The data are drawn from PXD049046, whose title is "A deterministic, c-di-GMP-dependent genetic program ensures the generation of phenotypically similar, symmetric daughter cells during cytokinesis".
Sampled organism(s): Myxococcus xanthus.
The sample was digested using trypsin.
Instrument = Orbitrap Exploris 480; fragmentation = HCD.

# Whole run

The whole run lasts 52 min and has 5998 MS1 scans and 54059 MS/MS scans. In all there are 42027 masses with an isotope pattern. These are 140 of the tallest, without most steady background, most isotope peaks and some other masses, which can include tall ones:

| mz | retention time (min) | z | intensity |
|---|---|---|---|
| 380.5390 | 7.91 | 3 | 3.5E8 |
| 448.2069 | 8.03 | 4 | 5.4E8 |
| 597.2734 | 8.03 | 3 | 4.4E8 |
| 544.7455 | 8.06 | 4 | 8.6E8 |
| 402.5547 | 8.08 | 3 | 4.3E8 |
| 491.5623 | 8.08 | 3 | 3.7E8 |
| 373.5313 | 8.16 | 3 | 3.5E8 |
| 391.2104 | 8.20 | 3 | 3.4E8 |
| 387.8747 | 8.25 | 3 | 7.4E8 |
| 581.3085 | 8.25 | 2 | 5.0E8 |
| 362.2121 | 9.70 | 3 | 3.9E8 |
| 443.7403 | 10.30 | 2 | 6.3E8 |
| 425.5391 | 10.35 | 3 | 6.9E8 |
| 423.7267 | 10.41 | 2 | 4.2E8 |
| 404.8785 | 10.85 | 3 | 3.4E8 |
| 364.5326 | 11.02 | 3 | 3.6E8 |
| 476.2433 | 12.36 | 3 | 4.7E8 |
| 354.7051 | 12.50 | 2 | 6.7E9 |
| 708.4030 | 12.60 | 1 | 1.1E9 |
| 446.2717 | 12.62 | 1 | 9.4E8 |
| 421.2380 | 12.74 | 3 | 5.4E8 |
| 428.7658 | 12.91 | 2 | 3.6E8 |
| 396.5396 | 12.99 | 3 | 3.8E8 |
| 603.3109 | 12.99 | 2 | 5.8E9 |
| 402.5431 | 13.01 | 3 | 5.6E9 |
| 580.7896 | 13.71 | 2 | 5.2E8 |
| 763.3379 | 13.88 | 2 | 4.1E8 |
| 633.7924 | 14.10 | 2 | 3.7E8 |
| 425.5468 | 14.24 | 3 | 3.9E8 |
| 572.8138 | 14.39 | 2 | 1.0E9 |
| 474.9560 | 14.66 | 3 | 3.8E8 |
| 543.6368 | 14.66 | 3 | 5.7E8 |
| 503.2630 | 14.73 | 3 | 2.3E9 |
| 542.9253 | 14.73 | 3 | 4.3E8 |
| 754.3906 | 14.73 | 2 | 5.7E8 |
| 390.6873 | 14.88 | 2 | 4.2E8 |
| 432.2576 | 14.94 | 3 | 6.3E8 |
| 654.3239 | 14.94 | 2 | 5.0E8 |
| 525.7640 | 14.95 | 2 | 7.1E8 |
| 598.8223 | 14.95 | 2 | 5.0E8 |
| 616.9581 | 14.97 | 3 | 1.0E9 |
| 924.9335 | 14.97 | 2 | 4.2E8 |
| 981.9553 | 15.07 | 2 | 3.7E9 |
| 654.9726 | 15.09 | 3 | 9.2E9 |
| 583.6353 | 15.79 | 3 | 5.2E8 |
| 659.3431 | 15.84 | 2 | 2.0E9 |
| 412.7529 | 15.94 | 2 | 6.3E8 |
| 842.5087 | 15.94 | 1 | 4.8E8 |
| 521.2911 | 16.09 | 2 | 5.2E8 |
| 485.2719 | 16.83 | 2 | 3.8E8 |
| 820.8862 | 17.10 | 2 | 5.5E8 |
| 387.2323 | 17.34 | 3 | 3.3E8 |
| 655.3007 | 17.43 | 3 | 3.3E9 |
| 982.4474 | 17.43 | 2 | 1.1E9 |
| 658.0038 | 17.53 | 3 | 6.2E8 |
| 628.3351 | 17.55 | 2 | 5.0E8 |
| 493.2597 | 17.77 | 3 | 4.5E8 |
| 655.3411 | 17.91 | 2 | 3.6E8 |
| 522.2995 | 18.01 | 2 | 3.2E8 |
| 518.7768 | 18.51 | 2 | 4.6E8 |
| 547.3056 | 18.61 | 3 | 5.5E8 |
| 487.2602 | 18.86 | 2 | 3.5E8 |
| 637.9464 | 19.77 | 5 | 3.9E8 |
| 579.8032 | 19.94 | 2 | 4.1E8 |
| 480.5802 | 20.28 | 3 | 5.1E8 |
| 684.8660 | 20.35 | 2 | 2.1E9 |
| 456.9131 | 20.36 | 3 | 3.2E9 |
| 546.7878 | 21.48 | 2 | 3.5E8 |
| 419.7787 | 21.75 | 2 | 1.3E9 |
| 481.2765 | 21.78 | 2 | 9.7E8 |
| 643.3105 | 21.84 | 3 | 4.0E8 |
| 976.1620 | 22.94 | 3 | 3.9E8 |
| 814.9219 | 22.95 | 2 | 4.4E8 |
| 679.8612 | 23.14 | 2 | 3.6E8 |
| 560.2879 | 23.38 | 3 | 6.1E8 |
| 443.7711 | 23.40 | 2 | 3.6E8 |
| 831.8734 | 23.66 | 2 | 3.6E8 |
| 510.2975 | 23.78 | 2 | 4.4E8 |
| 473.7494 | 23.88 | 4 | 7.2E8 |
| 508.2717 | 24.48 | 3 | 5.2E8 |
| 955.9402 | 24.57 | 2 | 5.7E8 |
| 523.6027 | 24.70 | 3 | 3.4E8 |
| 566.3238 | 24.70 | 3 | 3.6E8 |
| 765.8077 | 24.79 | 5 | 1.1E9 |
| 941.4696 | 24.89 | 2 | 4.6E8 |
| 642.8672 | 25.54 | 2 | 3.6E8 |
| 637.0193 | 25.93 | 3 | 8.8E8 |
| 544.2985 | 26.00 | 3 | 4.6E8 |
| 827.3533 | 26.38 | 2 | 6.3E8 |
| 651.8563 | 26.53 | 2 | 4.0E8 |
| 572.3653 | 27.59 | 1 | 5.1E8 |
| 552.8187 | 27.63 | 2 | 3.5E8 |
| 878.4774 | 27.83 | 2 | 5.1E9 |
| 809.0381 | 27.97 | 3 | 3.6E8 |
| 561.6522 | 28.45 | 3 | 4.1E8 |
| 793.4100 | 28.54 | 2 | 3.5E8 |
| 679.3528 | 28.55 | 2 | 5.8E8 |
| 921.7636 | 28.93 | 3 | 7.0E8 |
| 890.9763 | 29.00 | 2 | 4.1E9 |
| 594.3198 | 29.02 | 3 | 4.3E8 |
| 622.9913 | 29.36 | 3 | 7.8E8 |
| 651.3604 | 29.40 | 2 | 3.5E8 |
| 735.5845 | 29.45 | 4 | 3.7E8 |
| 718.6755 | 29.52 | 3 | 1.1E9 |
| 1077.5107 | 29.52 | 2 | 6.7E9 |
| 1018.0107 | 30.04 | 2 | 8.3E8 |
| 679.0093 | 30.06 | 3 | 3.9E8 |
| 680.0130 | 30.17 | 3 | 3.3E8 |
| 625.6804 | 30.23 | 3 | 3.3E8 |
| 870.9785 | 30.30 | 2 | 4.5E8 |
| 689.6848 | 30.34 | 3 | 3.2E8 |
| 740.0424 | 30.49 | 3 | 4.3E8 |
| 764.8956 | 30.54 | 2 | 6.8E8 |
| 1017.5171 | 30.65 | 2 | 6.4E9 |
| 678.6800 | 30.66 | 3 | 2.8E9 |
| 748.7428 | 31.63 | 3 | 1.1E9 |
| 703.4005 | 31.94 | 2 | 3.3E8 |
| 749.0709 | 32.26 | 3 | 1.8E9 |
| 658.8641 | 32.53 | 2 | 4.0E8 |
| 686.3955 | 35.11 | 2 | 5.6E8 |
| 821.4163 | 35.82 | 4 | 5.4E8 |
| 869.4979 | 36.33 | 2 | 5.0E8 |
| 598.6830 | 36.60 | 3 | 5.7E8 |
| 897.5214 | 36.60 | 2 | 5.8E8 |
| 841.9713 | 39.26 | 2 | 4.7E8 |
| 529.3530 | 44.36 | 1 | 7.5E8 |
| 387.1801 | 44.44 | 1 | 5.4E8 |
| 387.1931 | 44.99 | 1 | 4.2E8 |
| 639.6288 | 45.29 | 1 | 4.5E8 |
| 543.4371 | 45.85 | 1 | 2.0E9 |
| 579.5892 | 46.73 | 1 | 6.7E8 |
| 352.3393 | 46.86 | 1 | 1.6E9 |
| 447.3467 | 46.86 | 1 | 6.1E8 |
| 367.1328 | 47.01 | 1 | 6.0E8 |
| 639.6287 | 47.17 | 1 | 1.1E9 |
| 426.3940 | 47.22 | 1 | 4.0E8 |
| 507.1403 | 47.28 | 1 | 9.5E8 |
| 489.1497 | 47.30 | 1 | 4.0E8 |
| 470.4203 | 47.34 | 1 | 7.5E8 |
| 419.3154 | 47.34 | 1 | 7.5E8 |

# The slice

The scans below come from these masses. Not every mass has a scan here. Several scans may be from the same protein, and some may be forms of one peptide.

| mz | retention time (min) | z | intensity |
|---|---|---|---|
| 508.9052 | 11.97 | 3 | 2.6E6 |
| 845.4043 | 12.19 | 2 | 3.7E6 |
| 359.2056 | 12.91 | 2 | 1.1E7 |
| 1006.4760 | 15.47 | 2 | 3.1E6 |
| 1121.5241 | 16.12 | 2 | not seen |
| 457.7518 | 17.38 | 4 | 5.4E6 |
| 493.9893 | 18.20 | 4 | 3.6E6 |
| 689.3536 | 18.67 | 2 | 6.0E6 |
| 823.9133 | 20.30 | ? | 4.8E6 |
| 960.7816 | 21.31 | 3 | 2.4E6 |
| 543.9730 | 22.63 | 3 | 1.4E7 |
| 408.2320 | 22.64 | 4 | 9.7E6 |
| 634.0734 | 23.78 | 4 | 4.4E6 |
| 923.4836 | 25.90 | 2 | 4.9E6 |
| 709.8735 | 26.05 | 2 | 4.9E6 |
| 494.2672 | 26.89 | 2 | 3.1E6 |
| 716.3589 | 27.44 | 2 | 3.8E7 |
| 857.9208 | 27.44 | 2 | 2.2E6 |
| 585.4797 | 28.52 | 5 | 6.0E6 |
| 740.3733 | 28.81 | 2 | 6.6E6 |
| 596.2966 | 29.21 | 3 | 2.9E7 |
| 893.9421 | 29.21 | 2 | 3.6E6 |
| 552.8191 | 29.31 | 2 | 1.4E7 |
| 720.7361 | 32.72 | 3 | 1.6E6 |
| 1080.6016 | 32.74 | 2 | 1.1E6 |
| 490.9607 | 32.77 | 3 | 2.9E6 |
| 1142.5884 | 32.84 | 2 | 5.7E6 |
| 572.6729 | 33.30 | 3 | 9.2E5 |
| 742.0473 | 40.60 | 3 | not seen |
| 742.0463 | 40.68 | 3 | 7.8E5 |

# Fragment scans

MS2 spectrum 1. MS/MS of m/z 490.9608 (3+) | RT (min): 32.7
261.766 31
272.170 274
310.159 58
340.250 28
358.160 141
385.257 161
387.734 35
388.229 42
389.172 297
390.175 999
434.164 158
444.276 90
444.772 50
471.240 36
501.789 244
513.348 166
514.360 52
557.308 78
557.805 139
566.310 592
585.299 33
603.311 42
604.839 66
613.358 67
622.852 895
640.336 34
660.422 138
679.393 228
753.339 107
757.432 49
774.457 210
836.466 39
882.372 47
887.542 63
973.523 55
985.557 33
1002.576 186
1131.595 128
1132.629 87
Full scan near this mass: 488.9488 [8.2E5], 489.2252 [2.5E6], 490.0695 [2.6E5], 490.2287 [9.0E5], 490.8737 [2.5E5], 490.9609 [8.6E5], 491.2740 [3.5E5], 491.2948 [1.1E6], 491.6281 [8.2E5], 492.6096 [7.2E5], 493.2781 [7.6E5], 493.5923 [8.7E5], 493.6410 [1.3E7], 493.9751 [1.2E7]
Candidate sequences:
1) LLIEDLNFKLPR (high)
From: Energy-dependent translational throttle protein EttA (mac1, Q1DEU5)
Explained peaks:
y2: 272.170
y3: 385.257
y4: 513.348
y5: 660.422
y6: 774.457
y6++: 387.734
y7: 887.542
y7++: 444.276
y8: 1002.576
y8++: 501.789
y9: 1131.595
y9++: 566.310
y10++: 622.852
y11++: 679.393
y6-NH3: 757.432
y8-NH3: 985.557
y9-H2O++: 557.308
y9-NH3++: 557.805
IED internal: 358.160

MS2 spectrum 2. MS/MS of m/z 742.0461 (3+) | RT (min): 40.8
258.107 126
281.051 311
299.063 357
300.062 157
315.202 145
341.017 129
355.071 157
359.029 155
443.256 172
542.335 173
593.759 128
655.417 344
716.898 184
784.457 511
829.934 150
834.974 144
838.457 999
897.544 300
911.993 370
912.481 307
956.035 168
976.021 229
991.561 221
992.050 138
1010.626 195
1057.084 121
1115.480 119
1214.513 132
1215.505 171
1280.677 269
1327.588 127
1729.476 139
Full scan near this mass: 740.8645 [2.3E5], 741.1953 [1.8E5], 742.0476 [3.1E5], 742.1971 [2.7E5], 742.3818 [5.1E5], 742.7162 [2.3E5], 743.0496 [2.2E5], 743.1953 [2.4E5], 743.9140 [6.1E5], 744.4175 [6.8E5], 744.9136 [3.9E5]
Candidate sequences:
1) GSEQFPFGGEGVLIELVQAPK plus a sodium ion in place of a proton (+21.982 Da), site not determined (fairly high)
From: VOC domain-containing protein (MXAN_3575, Q1D6F8)
Explained peaks:
y3: 315.202
y4: 443.256
y5: 542.335
y6: 655.417
y7: 784.457
y8: 897.544
y9: 1010.626
y16++: 838.457
y17++: 911.993
y18++: 976.021
b12: 1214.513
b13: 1327.588
y16-NH3++: 829.934
EQ internal: 258.107

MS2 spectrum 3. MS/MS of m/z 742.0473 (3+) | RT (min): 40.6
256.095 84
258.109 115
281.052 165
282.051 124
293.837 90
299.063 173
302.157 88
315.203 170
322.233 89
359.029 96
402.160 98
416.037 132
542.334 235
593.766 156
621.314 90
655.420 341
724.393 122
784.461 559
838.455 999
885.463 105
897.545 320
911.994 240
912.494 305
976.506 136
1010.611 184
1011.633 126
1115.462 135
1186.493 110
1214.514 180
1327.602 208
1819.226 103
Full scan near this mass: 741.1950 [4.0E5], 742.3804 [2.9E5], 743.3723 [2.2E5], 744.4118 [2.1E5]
Candidate sequences:
1) GSEQFPFGGEGVLIELVQAPK with a sodium ion in place of a proton (+21.982 Da); the site is not settled (low)
From: VOC domain-containing protein (MXAN_3575, Q1D6F8), if the peptide is right
Explained peaks:
y3: 315.203
y5: 542.334
y6: 655.420
y7: 784.461
y8: 897.545
y16++: 838.455
y17++: 911.994
b4: 402.160
b11: 1115.462
b12: 1214.514
b13: 1327.602
b3-H2O: 256.095
EQ internal: 258.109
y17++ isotope: 912.494

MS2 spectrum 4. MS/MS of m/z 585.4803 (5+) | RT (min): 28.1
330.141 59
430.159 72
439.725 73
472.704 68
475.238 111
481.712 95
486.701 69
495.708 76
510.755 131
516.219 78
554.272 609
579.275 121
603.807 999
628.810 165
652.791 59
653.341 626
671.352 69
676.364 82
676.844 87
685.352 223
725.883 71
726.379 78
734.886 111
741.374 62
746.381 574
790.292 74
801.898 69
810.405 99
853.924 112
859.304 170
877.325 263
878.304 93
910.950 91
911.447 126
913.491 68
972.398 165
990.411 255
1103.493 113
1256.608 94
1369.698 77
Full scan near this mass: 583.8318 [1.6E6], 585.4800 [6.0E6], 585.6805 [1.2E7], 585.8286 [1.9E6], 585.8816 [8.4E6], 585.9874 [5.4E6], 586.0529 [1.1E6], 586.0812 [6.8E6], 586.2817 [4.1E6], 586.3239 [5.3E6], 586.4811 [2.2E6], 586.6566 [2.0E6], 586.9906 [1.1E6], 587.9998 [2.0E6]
Candidate sequences: unknown

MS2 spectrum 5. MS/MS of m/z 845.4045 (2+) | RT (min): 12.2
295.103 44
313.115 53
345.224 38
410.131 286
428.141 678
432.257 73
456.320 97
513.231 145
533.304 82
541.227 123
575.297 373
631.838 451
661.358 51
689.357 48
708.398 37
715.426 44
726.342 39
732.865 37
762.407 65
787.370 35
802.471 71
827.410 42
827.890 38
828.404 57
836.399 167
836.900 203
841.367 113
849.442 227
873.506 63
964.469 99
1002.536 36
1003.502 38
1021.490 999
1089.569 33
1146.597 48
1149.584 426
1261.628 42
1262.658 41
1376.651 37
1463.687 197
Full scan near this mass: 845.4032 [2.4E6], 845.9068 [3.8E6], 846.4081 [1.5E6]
Candidate sequences:
1) AN[Ammonia-loss]GSDIKGDSTQTSLGR (medium)
From: Protein ImpD (BHS09_23825, A0AAE6G2F2), if the peptide is right
Explained peaks:
y3: 345.224
y4: 432.257
y5: 533.304
y6: 661.358
y7: 762.407
y8: 849.442
y9: 964.469
y10: 1021.490
y11: 1149.584
y11++: 575.297
y12: 1262.658
y12++: 631.838
y13++: 689.357
y14++: 732.865
b4: 313.115
b5: 428.141
b6: 541.227
b8: 726.342
b9: 841.367
b4-H2O: 295.103
b5-H2O: 410.131
a6: 513.231
parent-H2O++: 836.399
parent-H2O++ isotope: 836.900

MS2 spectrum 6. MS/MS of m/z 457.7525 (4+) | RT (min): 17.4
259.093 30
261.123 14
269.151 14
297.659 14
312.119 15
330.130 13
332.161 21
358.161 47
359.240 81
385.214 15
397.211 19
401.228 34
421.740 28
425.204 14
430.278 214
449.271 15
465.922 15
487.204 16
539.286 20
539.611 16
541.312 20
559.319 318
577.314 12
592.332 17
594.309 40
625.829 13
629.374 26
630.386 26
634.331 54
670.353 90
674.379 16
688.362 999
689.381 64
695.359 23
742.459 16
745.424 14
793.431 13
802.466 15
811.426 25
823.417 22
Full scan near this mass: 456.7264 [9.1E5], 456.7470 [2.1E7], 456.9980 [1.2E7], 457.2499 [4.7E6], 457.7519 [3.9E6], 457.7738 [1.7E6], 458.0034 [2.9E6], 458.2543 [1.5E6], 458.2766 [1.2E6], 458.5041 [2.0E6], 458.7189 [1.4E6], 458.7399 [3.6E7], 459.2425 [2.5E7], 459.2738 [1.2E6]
Candidate sequences:
1) VIGYKPYAIQTPHGQR (fairly high)
From: Uncharacterized protein (BHS09_20640, A0AAE6KTB3)
Explained peaks:
y5: 594.309
y5++: 297.659
y6: 695.359
y7: 823.417
y11++: 634.331
y12+++: 465.922
y14+++: 539.286

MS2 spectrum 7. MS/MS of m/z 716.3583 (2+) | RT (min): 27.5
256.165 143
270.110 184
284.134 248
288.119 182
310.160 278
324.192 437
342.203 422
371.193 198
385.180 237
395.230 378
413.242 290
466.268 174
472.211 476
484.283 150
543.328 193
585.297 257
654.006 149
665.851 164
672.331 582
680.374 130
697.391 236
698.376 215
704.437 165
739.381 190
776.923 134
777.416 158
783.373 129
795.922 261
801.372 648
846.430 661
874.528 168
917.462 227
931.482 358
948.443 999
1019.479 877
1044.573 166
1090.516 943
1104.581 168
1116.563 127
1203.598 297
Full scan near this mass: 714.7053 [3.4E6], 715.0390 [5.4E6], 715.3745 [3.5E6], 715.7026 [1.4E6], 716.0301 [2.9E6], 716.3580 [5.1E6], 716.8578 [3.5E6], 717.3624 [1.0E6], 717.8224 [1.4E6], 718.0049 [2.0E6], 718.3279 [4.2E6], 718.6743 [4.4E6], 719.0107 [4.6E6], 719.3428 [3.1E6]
Candidate sequences:
1) EVIAAFESLSTAGH (high)
From: VOC domain-containing protein (MXAN_3575, Q1D6F8)
Explained peaks:
y3: 284.134
y4: 385.180
y5: 472.211
y6: 585.297
y7: 672.331
y8: 801.372
y9: 948.443
y10: 1019.479
y11: 1090.516
y12: 1203.598
b3: 342.203
b4: 413.242
b5: 484.283
y8-H2O: 783.373
b3-H2O: 324.192
b4-H2O: 395.230
b5-H2O: 466.268
IAA internal: 256.165

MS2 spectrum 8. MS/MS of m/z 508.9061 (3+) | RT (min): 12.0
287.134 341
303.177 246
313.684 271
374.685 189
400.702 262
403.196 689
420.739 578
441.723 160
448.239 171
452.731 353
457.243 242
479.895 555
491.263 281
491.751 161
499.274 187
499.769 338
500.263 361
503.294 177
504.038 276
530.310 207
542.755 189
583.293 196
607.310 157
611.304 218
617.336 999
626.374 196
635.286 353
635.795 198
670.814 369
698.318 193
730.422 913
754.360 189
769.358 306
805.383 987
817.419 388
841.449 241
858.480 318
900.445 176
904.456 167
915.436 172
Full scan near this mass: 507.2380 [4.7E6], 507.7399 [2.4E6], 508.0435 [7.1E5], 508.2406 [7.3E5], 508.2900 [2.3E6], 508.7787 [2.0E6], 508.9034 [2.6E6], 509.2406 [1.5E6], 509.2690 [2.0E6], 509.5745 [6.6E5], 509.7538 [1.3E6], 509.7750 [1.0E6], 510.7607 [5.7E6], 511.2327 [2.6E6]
Candidate sequences:
1) SPAGQSDIADHVDGR (fairly high)
From: Methyltransferase type 12 domain-containing protein (MXAN_2245, Q1DA57)
Explained peaks:
y5: 583.293
y6: 698.318
y7: 769.358
y8++: 441.723
y10++: 542.755
y12++: 635.286
y13++: 670.814
y14+++: 479.895

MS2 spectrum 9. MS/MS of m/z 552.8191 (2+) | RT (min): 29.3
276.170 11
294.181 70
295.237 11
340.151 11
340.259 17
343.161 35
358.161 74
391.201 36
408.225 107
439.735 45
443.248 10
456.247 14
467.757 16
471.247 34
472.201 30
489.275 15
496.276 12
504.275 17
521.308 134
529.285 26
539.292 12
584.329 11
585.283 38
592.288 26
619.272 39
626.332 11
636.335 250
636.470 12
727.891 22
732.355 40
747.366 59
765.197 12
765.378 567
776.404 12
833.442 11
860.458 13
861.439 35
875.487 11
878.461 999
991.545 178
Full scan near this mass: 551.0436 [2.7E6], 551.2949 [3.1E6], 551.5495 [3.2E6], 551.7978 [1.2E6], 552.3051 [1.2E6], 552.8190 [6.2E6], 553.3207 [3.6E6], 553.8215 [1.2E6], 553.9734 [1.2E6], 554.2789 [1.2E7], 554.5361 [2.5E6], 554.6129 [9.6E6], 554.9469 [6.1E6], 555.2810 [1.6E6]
Relative to scan 1, this peptide measures about 366.24 Da lighter. Shifted by that mass, divided by the ion's charge: that scan's y5 to 294.181 (y2 here), y6 to 408.225 (y3 here), y7 to 521.308 (y4 here), y8 to 636.335 (y5 here), y10++ to 439.735 (y7++ here).
Candidate sequences:
1) LLIEDLNFK (high)
From: Energy-dependent translational throttle protein EttA (mac1, Q1DEU5)
Explained peaks:
y2: 294.181
y3: 408.225
y4: 521.308
y5: 636.335
y6: 765.378
y7: 878.461
y7++: 439.735
y8: 991.545
y8++: 496.276
b3: 340.259
b5: 584.329
y2-H2O: 276.170
y3-NH3: 391.201
y6-H2O: 747.366
y7-H2O: 860.458
y7-NH3: 861.439
IED-H2O internal: 340.151
DLN internal: 343.161
IED internal: 358.161
LIED internal: 471.247
EDLN internal: 472.201

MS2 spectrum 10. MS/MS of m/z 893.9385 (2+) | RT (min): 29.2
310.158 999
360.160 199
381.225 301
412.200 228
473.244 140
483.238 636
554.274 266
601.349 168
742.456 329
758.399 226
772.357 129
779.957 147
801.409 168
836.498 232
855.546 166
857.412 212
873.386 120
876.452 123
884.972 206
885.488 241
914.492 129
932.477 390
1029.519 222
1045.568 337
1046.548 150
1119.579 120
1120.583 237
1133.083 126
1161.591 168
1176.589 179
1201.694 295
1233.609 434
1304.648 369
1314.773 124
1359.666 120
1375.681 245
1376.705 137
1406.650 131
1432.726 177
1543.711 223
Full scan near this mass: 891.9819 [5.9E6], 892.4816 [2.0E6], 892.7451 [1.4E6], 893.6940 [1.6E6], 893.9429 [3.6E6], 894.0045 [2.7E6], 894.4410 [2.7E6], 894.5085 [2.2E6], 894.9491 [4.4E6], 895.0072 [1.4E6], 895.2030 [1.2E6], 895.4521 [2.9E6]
Candidate sequences:
1) K[Biotin]GAAGFDIC[Carbamidomethyl]FIHPK (fairly high)
From: VOC domain-containing protein (MXAN_3575, Q1D6F8)
Explained peaks:
y3: 381.225
y6: 801.409
y7: 914.492
y8: 1029.519
y9: 1176.589
y10: 1233.609
y11: 1304.648
y12: 1375.681
b2: 412.200
b3: 483.238
b4: 554.274
b7: 873.386
b11: 1406.650
b12: 1543.711
b12++: 772.357

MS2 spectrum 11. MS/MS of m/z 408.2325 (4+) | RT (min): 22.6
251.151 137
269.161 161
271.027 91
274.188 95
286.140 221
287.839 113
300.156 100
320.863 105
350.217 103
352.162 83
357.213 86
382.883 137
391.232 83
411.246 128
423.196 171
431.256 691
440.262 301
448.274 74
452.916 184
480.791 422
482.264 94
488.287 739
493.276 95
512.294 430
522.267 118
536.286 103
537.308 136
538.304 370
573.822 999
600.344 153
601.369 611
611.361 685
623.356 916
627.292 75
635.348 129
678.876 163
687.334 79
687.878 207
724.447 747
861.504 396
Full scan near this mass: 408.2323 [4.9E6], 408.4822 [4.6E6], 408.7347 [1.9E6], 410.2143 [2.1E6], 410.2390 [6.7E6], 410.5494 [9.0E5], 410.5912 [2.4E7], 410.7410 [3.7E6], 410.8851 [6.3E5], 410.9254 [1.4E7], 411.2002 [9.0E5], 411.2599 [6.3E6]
Candidate sequences:
1) ALAEVADVHLVTHVR (high)
From: Glycosyl transferase family 1 (BHS09_37230, A0AAE6G7G7)
Explained peaks:
y2: 274.188
y3: 411.246
y4: 512.294
y5: 611.361
y6: 724.447
y7: 861.504
y7++: 431.256
y7+++: 287.839
y8++: 480.791
y8+++: 320.863
y9++: 538.304
y10++: 573.822
y10+++: 382.883
y11++: 623.356
y12++: 687.878
b13+++: 452.916
b6-H2O: 537.308
HL internal: 251.151
VAD internal: 286.140
AEV internal: 300.156
VHL internal: 350.217
DVH internal: 352.162
ADVH internal: 423.196

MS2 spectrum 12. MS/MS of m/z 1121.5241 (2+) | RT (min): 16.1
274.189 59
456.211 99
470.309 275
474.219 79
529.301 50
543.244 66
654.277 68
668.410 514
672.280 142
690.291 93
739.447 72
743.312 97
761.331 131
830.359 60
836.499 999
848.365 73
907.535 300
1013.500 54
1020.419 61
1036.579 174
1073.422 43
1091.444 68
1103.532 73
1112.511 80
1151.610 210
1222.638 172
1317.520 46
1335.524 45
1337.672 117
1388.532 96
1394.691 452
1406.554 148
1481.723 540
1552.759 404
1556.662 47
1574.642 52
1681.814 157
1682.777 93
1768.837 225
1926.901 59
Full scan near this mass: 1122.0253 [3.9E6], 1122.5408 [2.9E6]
Candidate sequences:
1) TDVGTSEASGDADEAPAPTPVVR (high)
From: Glycosyltransferase subfamily 4-like N-terminal domain-containing protein (Q6RW50)
Explained peaks:
y2: 274.189
y4: 470.309
y6: 668.410
y7: 739.447
y8: 836.499
y9: 907.535
y10: 1036.579
y11: 1151.610
y12: 1222.638
y13: 1337.672
y14: 1394.691
y15: 1481.723
y16: 1552.759
y17: 1681.814
y18: 1768.837
y20: 1926.901
y21++: 1013.500
b5: 474.219
b7: 690.291
b8: 761.331
b9: 848.365
b11: 1020.419
b12: 1091.444
b14: 1335.524
b15: 1406.554
b17: 1574.642
b5-H2O: 456.211
b6-H2O: 543.244
b7-H2O: 672.280
b9-H2O: 830.359
b14-H2O: 1317.520
b15-H2O: 1388.532
parent-H2O++: 1112.511

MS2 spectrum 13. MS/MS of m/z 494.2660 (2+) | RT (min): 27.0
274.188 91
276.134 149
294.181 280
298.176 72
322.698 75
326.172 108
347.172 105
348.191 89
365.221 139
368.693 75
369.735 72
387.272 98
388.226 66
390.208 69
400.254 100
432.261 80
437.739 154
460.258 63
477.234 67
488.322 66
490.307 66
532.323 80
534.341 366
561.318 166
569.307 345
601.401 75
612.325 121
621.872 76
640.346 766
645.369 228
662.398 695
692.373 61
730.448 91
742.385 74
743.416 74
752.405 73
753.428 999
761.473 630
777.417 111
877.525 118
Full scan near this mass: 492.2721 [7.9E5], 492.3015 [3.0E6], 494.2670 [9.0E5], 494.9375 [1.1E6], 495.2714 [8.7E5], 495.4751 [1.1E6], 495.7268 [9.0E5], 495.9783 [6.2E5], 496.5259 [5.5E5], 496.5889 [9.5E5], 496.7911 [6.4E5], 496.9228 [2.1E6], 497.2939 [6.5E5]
Candidate sequences:
1) AYLAGFAFK (high)
From: Energy-dependent translational throttle protein EttA (mac1, Q1DEU5)
Explained peaks:
y2: 294.181
y3: 365.221
y5: 569.307
y6: 640.346
y7: 753.428
b3: 348.191
AGF internal: 276.134
AGFA internal: 347.172

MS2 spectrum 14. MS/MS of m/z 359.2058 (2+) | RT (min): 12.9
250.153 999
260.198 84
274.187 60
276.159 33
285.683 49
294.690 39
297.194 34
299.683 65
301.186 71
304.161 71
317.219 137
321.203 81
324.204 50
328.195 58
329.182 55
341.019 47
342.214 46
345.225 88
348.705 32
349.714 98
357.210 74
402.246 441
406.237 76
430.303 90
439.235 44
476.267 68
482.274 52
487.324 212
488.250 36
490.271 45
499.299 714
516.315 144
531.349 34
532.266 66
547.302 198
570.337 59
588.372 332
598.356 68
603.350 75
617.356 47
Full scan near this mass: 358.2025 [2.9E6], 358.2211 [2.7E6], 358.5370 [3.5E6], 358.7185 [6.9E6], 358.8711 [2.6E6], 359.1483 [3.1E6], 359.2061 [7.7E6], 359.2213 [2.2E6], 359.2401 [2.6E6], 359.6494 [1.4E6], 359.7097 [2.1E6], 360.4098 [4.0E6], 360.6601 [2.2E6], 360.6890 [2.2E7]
Candidate sequences:
1) FAPGGIR (medium)
From: VOC domain-containing protein (MXAN_3575, Q1D6F8), if the peptide is right
Explained peaks:
y3: 345.225
y4: 402.246
y5: 499.299
y5++: 250.153
y6: 570.337
y3-NH3: 328.195
y5-NH3: 482.274

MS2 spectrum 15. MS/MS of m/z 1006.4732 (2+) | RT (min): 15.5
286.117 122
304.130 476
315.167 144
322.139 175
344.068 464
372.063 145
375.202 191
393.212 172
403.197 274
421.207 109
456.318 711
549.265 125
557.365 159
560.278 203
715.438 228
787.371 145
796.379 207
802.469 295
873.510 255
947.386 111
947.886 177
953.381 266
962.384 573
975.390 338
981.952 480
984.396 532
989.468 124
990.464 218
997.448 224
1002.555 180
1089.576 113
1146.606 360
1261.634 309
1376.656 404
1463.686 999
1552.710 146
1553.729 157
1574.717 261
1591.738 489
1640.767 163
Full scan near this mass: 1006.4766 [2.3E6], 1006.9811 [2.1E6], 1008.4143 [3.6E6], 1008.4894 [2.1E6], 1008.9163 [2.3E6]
Candidate sequences:
1) FSSVQSDDGSEASGTTPIVK (high)
From: Glycosyltransferase subfamily 4-like N-terminal domain-containing protein (Q6RW50)
Explained peaks:
y4: 456.318
y5: 557.365
y7: 715.438
y8: 802.469
y9: 873.510
y10: 1002.555
y11: 1089.576
y12: 1146.606
y13: 1261.634
y14: 1376.656
y15: 1463.686
y16: 1591.738
y16++: 796.379
b3: 322.139
b4: 421.207
b5: 549.265
y16-NH3: 1574.717
y16-H2O++: 787.371
b3-H2O: 304.130
b4-H2O: 403.197
a4: 393.212
SVQ internal: 315.167

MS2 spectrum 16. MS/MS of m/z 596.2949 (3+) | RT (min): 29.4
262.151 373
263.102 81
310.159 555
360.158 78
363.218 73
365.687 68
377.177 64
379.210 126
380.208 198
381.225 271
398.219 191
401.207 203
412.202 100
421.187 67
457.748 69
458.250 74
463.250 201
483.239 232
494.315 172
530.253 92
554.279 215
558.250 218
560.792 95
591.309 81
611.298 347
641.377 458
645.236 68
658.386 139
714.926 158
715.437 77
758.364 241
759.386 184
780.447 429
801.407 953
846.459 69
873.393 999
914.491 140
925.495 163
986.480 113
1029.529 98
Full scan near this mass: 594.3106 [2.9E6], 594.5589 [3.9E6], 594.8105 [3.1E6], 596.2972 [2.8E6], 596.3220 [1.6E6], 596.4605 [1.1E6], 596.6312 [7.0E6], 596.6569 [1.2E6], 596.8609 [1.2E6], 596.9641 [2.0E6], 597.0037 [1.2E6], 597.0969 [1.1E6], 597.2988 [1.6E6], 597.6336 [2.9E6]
Same neutral mass as scan 10, at another charge and at about the same time. The peaks in common include that scan's b2, b3, b4, b7, y3, y6, y7 and y8.
Candidate sequences:
1) K[Biotin]GAAGFDIC[Carbamidomethyl]FIHPK (medium)
From: VOC domain-containing protein (MXAN_3575, Q1D6F8), if the peptide is right
Explained peaks:
y3: 381.225
y4: 494.315
y5: 641.377
y6: 801.407
y6++: 401.207
y7: 914.491
y7++: 457.748
y8: 1029.529
b2: 412.202
b3: 483.239
b4: 554.279
b5: 611.298
b6: 758.364
b7: 873.393
b8: 986.480
FD internal: 263.102
FIH internal: 398.219
C[Carbamidomethyl]FIH internal: 558.250
y7++ isotope: 458.250

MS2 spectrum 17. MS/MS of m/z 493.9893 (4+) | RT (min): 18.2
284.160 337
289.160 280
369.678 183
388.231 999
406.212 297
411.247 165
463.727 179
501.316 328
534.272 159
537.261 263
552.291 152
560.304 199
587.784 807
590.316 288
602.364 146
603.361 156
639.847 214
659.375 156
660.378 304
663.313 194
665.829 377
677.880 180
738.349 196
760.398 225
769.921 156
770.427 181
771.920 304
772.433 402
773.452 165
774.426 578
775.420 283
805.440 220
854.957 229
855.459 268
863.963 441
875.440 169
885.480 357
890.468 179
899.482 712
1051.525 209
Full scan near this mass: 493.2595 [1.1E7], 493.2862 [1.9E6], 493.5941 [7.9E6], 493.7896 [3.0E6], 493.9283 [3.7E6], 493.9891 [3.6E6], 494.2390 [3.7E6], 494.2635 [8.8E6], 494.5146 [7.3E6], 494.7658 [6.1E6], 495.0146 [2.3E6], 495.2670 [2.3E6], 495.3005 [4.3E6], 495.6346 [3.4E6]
Candidate sequences:
1) EALEAEGVTFDERDHVR (fairly high)
From: 6-O-methylguanine DNA methyltransferase, DNA-binding domain protein (MXAN_3403, Q1D6X3)
Explained peaks:
y3: 411.247
y6++: 406.212
y7++: 463.727
y8++: 537.261
y9++: 587.784
y11++: 665.829

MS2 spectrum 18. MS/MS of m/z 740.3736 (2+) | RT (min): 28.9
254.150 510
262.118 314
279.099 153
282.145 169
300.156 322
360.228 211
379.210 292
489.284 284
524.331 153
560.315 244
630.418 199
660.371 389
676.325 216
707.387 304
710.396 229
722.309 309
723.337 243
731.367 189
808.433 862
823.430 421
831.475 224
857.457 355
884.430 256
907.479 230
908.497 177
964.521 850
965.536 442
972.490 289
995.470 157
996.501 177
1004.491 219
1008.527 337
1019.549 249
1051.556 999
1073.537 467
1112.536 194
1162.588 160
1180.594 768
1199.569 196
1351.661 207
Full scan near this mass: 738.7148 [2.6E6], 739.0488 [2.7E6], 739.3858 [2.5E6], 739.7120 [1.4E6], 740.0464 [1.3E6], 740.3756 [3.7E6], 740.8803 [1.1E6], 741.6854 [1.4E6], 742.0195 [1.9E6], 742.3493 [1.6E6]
Candidate sequences:
1) EGIESGVTFAGWVK (fairly high)
From: Glycosyl transferase family 1 (BHS09_37230, A0AAE6G7G7)
Explained peaks:
y4: 489.284
y5: 560.315
y6: 707.387
y7: 808.433
y9: 964.521
y10: 1051.556
y11: 1180.594
b3: 300.156
y11-H2O: 1162.588
b3-H2O: 282.145
parent-H2O++: 731.367
Likely also present: VLFVNEDTEVTNFGEHLVR, 3+, precursor 740.05. Ions: b3 360.228, y4 524.331, y6 710.396, y7 857.457

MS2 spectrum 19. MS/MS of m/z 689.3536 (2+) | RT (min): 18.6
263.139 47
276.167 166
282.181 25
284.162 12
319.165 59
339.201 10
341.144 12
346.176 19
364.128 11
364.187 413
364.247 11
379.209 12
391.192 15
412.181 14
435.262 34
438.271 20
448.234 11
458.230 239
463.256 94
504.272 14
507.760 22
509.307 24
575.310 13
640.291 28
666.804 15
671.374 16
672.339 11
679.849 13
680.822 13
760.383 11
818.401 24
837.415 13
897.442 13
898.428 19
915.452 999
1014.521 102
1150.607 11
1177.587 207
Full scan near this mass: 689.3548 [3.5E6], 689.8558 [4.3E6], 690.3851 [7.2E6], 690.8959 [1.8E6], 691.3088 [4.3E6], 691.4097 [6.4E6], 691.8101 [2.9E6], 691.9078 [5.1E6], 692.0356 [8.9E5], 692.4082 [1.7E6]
Candidate sequences:
1) TVYVPENAIDTR (high)
From: Glycosyl transferase family 1 (BHS09_37230, A0AAE6G7G7)
Explained peaks:
y2: 276.167
y3: 391.192
y4: 504.272
y5: 575.310
y7: 818.401
y8: 915.452
y8++: 458.230
y9: 1014.521
y9++: 507.760
y10: 1177.587
b3: 364.187
b4: 463.256
y8-H2O: 897.442
y8-NH3: 898.428
b3-H2O: 346.176
a4: 435.262
VY internal: 263.139
PEN internal: 341.144
PENA internal: 412.181
PENAID internal: 640.291

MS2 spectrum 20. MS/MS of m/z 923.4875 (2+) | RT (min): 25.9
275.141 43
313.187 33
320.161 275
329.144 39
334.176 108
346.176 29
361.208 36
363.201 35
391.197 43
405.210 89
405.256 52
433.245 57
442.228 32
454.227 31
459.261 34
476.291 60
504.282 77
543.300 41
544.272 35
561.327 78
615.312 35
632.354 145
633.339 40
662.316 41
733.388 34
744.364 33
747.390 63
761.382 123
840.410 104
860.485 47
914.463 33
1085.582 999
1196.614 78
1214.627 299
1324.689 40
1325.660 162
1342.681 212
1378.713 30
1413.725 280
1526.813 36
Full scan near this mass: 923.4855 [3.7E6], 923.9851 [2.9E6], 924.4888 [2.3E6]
Candidate sequences:
1) VGYLAQEPQLDASLDVK (high)
From: Energy-dependent translational throttle protein EttA (mac1, Q1DEU5)
Explained peaks:
y3: 361.208
y5: 561.327
y6: 632.354
y7: 747.390
y8: 860.485
y10: 1085.582
y10++: 543.300
y12: 1342.681
y13: 1413.725
y14: 1526.813
b3: 320.161
b4: 433.245
b5: 504.282
b7: 761.382
b11: 1214.627
y12-H2O: 1324.689
y12-NH3: 1325.660
b6-NH3: 615.312
b7-NH3: 744.364
b11-H2O: 1196.614
a5: 476.291
a7: 733.388
LAQ internal: 313.187
AQE internal: 329.144
GYL internal: 334.176
LAQE internal: 442.228
PQLD internal: 454.227

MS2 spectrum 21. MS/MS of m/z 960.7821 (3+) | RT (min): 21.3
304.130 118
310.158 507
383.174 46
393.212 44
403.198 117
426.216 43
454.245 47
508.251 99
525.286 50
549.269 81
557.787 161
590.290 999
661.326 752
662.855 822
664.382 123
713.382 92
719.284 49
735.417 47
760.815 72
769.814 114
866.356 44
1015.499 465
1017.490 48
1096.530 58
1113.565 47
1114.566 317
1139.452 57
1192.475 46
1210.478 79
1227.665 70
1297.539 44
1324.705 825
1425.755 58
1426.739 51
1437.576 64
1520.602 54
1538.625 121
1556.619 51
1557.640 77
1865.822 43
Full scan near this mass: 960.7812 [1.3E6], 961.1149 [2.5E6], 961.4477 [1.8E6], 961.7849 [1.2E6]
Candidate sequences:
1) FSSVQSDDGSEASGTTPIVK[Biotin]APSSSGR (low)
From: Glycosyltransferase subfamily 4-like N-terminal domain-containing protein (Q6RW50), if the peptide is right
Explained peaks:
y6: 590.290
y7: 661.326
y8: 1015.499
y8++: 508.251
y9: 1114.566
y9++: 557.787
y10: 1227.665
y11: 1324.705
y11++: 662.855
y12: 1425.755
y12++: 713.382
b5: 549.269
b8: 866.356
b11: 1139.452
b12: 1210.478
b13: 1297.539
b16: 1556.619
b19: 1865.822
b3-H2O: 304.130
b4-H2O: 403.198
b12-H2O: 1192.475
b15-H2O: 1437.576
b16-H2O: 1538.625
K[Biotin]A internal: 426.216
VK[Biotin] internal: 454.245
VK[Biotin]A internal: 525.286
PIVK[Biotin] internal: 664.382

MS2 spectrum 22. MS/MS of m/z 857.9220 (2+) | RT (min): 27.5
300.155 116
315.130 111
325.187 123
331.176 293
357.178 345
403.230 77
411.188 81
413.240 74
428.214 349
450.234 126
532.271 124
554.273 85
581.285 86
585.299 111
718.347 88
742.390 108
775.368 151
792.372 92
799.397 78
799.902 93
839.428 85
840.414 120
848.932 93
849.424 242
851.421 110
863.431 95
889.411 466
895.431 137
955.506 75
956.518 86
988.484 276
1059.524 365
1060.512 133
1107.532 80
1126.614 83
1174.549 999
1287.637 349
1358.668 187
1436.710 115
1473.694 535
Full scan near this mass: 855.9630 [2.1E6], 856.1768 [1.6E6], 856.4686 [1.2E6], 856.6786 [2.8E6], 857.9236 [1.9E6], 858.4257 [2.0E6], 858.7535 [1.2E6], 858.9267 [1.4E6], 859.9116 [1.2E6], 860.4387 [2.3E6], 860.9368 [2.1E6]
Candidate sequences:
1) LQDAIDAVNGWELDR (high)
From: Energy-dependent translational throttle protein EttA (mac1, Q1DEU5)
Explained peaks:
y3: 403.230
y4: 532.271
y5: 718.347
y6: 775.368
y7: 889.411
y8: 988.484
y9: 1059.524
y10: 1174.549
y11: 1287.637
y12: 1358.668
y13: 1473.694
b3: 357.178
b4: 428.214
y14-H2O++: 792.372
b4-NH3: 411.188
DAI internal: 300.155
QDA internal: 315.130

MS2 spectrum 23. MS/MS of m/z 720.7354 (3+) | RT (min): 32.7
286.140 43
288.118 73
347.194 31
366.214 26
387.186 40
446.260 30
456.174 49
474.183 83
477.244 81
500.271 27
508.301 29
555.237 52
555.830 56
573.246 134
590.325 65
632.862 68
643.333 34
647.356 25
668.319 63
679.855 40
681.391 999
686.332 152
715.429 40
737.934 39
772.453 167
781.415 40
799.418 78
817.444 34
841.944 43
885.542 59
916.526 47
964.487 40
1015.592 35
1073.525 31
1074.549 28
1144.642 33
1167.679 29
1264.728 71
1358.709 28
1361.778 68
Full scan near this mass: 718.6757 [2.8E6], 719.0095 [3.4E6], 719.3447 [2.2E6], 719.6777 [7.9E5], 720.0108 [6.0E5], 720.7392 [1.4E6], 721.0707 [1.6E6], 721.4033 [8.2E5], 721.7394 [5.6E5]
Candidate sequences:
1) DATGEVIIPPGPQLGGLVVEAK (high)
From: Energy-dependent translational throttle protein EttA (mac1, Q1DEU5)
Explained peaks:
y3: 347.194
y4: 446.260
y7: 715.429
y8: 772.453
y9: 885.542
y11++: 555.830
y12: 1167.679
y13: 1264.728
y13++: 632.862
y14: 1361.778
y14++: 681.391
y15++: 737.934
b3: 288.118
b5: 474.183
b6: 573.246
b7: 686.332
b8: 799.418
b5-H2O: 456.174
b6-H2O: 555.237
b7-H2O: 668.319
b8-H2O: 781.415
GEV internal: 286.140
TGEV internal: 387.186
PPGPQ internal: 477.244
PPGPQL internal: 590.325

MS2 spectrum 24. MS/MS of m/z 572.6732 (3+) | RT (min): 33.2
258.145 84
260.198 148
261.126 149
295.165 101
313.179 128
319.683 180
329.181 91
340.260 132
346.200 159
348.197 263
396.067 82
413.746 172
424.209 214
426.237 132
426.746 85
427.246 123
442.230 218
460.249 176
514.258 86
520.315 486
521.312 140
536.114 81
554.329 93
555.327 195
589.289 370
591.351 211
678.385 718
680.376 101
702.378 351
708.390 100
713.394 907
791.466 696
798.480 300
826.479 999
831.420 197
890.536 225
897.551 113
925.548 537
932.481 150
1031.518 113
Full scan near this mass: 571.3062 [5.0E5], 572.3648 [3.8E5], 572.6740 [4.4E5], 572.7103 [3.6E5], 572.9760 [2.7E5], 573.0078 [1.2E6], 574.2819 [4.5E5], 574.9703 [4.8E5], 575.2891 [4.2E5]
Candidate sequences:
1) RVEGLTGLVLSAPYLK (high)
From: AgmH (agmH, Q84FD1)
Explained peaks:
y2: 260.198
y4: 520.315
y5: 591.351
y6: 678.385
y7: 791.466
y8: 890.536
b5: 555.327
b7: 713.394
b8: 826.479
b8++: 413.746
b9: 925.548
b6-H2O++: 319.683
b7-H2O++: 348.197
b11-H2O++: 554.329
a8: 798.480
a9: 897.551
PY internal: 261.126
GLTG internal: 329.181

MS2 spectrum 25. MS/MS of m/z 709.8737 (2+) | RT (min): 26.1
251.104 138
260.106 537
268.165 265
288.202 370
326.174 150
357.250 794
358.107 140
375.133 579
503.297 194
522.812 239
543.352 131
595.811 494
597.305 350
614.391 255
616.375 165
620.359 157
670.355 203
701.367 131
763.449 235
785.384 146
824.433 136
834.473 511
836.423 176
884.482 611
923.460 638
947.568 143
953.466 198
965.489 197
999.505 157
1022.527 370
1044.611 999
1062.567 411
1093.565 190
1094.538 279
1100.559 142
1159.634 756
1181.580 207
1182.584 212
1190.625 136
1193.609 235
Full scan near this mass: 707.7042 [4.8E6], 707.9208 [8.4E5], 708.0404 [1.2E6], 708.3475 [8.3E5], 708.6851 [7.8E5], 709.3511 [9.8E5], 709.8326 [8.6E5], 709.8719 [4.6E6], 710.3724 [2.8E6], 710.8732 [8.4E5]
Candidate sequences:
1) MQDPLGYASVPLK (high)
From: Uncharacterized protein (BHS09_20640, A0AAE6KTB3)
Explained peaks:
y3: 357.250
y5: 543.352
y6: 614.391
y8: 834.473
y9: 947.568
y10: 1044.611
y10++: 522.812
y11: 1159.634
b2: 260.106
b3: 375.133
b3-NH3: 358.107
parent-NH3++: 701.367
PLG internal: 268.165
DPL internal: 326.174

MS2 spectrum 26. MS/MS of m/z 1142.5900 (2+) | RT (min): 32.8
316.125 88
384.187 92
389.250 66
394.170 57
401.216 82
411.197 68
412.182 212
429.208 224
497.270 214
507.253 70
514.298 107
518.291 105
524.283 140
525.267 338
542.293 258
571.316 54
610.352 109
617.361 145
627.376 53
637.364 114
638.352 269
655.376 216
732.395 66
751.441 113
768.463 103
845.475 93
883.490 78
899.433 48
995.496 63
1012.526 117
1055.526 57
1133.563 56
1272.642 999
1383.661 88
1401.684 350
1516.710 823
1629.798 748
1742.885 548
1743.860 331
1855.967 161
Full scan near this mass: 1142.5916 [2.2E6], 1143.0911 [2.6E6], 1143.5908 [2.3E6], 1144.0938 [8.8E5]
Candidate sequences:
1) SGGNLLLLDEPTNDLDVETLR (high)
From: Energy-dependent translational throttle protein EttA (mac1, Q1DEU5)
Explained peaks:
y3: 389.250
y4: 518.291
y5: 617.361
y6: 732.395
y7: 845.475
y11: 1272.642
y12: 1401.684
y13: 1516.710
y14: 1629.798
y15: 1742.885
y16: 1855.967
b4: 316.125
b5: 429.208
b6: 542.293
b7: 655.376
b8: 768.463
b9: 883.490
b10: 1012.526
y12-H2O: 1383.661
b5-H2O: 411.197
b5-NH3: 412.182
b6-H2O: 524.283
b6-NH3: 525.267
b7-H2O: 637.364
b7-NH3: 638.352
b8-NH3: 751.441
b10-NH3: 995.496
a5: 401.216
a6: 514.298

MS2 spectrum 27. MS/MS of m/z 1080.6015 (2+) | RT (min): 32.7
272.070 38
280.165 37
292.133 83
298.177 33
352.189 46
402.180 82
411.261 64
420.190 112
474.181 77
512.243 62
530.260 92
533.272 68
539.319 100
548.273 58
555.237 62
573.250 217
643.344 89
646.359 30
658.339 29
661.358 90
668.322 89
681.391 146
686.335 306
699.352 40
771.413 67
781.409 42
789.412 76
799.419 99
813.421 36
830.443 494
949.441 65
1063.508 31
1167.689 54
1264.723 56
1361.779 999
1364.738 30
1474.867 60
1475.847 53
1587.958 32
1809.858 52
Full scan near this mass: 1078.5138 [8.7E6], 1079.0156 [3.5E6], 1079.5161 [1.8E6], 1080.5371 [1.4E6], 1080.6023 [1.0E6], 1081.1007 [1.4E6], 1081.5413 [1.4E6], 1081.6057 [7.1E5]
Same neutral mass as scan 23, in a different charge state and at about the same time. Recurring here: that scan's b5, b6, b7, b8, y12, y13, y14 and y14++.
Candidate sequences:
1) DATGEVIIPPGPQLGGLVVEAK (fairly high)
From: Energy-dependent translational throttle protein EttA (mac1, Q1DEU5)
Explained peaks:
y12: 1167.689
y13: 1264.723
y14: 1361.779
y14++: 681.391
y15: 1474.867
y16: 1587.958
b5: 474.181
b6: 573.250
b7: 686.335
b8: 799.419
b6-H2O: 555.237
b7-H2O: 668.322
b8-H2O: 781.409
a7: 658.339

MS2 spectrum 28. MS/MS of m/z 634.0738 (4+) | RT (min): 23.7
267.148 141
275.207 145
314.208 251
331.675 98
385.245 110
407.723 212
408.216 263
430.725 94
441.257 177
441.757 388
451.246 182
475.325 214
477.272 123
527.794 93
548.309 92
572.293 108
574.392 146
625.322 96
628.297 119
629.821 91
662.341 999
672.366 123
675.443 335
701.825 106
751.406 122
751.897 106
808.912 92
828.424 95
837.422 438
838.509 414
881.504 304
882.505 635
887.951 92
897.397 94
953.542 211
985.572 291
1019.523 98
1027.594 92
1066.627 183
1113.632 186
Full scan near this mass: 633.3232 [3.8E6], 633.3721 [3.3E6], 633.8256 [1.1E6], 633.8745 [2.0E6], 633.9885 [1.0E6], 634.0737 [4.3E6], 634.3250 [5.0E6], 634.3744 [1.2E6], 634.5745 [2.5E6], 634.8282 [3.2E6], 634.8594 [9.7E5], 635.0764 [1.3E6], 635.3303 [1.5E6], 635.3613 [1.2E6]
Candidate sequences:
1) FFRPNPTGDGTTEQFYTVSIKK (high)
From: Protein ImpD (BHS09_23825, A0AAE6G2F2)
Explained peaks:
y2: 275.207
y4: 475.325
y5: 574.392
y6: 675.443
y7: 838.509
y8: 985.572
y9: 1113.632
y11++: 672.366
y13++: 751.406
y14++: 808.912
y15++: 837.422
y16++: 887.951
b3: 451.246
b5: 662.341
b5++: 331.675
b7++: 430.725
y15-H2O++: 828.424
b13-H2O++: 701.825
a2: 267.148
parent-NH3++++: 629.821

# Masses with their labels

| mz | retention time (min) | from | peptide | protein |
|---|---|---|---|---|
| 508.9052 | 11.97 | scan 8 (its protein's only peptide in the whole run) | SPAGQSDIADHVDGR | Methyltransferase type 12 domain-containing protein (Q1DA57) (rests on one peptide) |
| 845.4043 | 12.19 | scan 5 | AN[Ammonia-loss]GSDIKGDSTQTSLGR (uncertain) | Protein ImpD (A0AAE6G2F2), if the peptide is right |
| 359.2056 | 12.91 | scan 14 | FAPGGIR (uncertain) | VOC domain-containing protein (Q1D6F8), if the peptide is right |
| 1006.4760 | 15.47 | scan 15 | FSSVQSDDGSEASGTTPIVK | Glycosyltransferase subfamily 4-like N-terminal domain-containing protein (Q6RW50) |
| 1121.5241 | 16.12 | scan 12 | TDVGTSEASGDADEAPAPTPVVR | Glycosyltransferase subfamily 4-like N-terminal domain-containing protein (Q6RW50) |
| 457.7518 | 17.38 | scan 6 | VIGYKPYAIQTPHGQR | Uncharacterized protein (A0AAE6KTB3) |
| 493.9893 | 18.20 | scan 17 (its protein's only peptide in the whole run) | EALEAEGVTFDERDHVR | 6-O-methylguanine DNA methyltransferase, DNA-binding domain protein (Q1D6X3) (rests on one peptide) |
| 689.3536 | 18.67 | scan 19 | TVYVPENAIDTR | Glycosyl transferase family 1 (A0AAE6G7G7) |
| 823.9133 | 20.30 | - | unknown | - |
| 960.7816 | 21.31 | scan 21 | FSSVQSDDGSEASGTTPIVK[Biotin]APSSSGR (only a guess) | Glycosyltransferase subfamily 4-like N-terminal domain-containing protein (Q6RW50), if the peptide is right |
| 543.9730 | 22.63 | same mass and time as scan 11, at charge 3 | ALAEVADVHLVTHVR | Glycosyl transferase family 1 (A0AAE6G7G7) |
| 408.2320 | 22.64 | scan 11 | ALAEVADVHLVTHVR | Glycosyl transferase family 1 (A0AAE6G7G7) |
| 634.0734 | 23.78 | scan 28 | FFRPNPTGDGTTEQFYTVSIKK | Protein ImpD (A0AAE6G2F2) |
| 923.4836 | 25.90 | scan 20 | VGYLAQEPQLDASLDVK | mac1 |
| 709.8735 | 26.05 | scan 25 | MQDPLGYASVPLK | Uncharacterized protein (A0AAE6KTB3) |
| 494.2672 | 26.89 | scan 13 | AYLAGFAFK | mac1 |
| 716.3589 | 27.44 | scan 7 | EVIAAFESLSTAGH | VOC domain-containing protein (Q1D6F8) |
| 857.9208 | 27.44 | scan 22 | LQDAIDAVNGWELDR | mac1 |
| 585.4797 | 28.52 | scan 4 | unknown | - |
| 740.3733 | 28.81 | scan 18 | EGIESGVTFAGWVK | Glycosyl transferase family 1 (A0AAE6G7G7) |
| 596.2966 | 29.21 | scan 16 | K[Biotin]GAAGFDIC[Carbamidomethyl]FIHPK (uncertain) | VOC domain-containing protein (Q1D6F8), if the peptide is right |
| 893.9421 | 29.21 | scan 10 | K[Biotin]GAAGFDIC[Carbamidomethyl]FIHPK | VOC domain-containing protein (Q1D6F8) |
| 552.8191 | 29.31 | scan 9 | LLIEDLNFK | mac1 |
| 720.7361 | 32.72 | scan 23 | DATGEVIIPPGPQLGGLVVEAK | mac1 |
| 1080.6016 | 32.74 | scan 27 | DATGEVIIPPGPQLGGLVVEAK | mac1 |
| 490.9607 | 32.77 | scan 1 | LLIEDLNFKLPR | mac1 |
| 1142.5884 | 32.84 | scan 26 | SGGNLLLLDEPTNDLDVETLR | mac1 |
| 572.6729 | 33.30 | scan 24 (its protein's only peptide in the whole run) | RVEGLTGLVLSAPYLK | agmH (rests on one peptide) |
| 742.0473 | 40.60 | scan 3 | GSEQFPFGGEGVLIELVQAPK plus a sodium ion in place of a proton (+21.982 Da), site not determined (only a guess) | VOC domain-containing protein (Q1D6F8), if the peptide is right |
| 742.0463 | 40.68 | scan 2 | GSEQFPFGGEGVLIELVQAPK and a sodium ion in place of a proton (+21.982 Da), position not fixed by the fragments | VOC domain-containing protein (Q1D6F8) |

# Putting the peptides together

- Scans 1, 9, 13, 20, 22, 23, 26 and 27: 7 peptides of Energy-dependent translational throttle protein EttA (mac1, Q1DEU5). These scans cover residues 71-87, 130-144, 308-329, 339-350, 429-437 and 464-484 of its 559 residues.
- Scans 2, 7 and 10: 3 peptides of VOC domain-containing protein (MXAN_3575, Q1D6F8). These scans cover residues 138-186 of its 186 residues. Scans 3, 14 and 16 may belong here too.
- Scans 6 and 25: 2 peptides of Uncharacterized protein (BHS09_20640, A0AAE6KTB3). These scans cover residues 83-111 of its 197 residues.
- Scans 11, 18 and 19: 3 peptides of Glycosyl transferase family 1 (BHS09_37230, A0AAE6G7G7). These scans cover residues 32-46, 216-227 and 293-306 of its 435 residues.
- Scans 12 and 15: 2 peptides of Glycosyltransferase subfamily 4-like N-terminal domain-containing protein (Q6RW50). These scans cover residues 557-576 and 665-687 of its 1030 residues. Scan 21 may belong here too.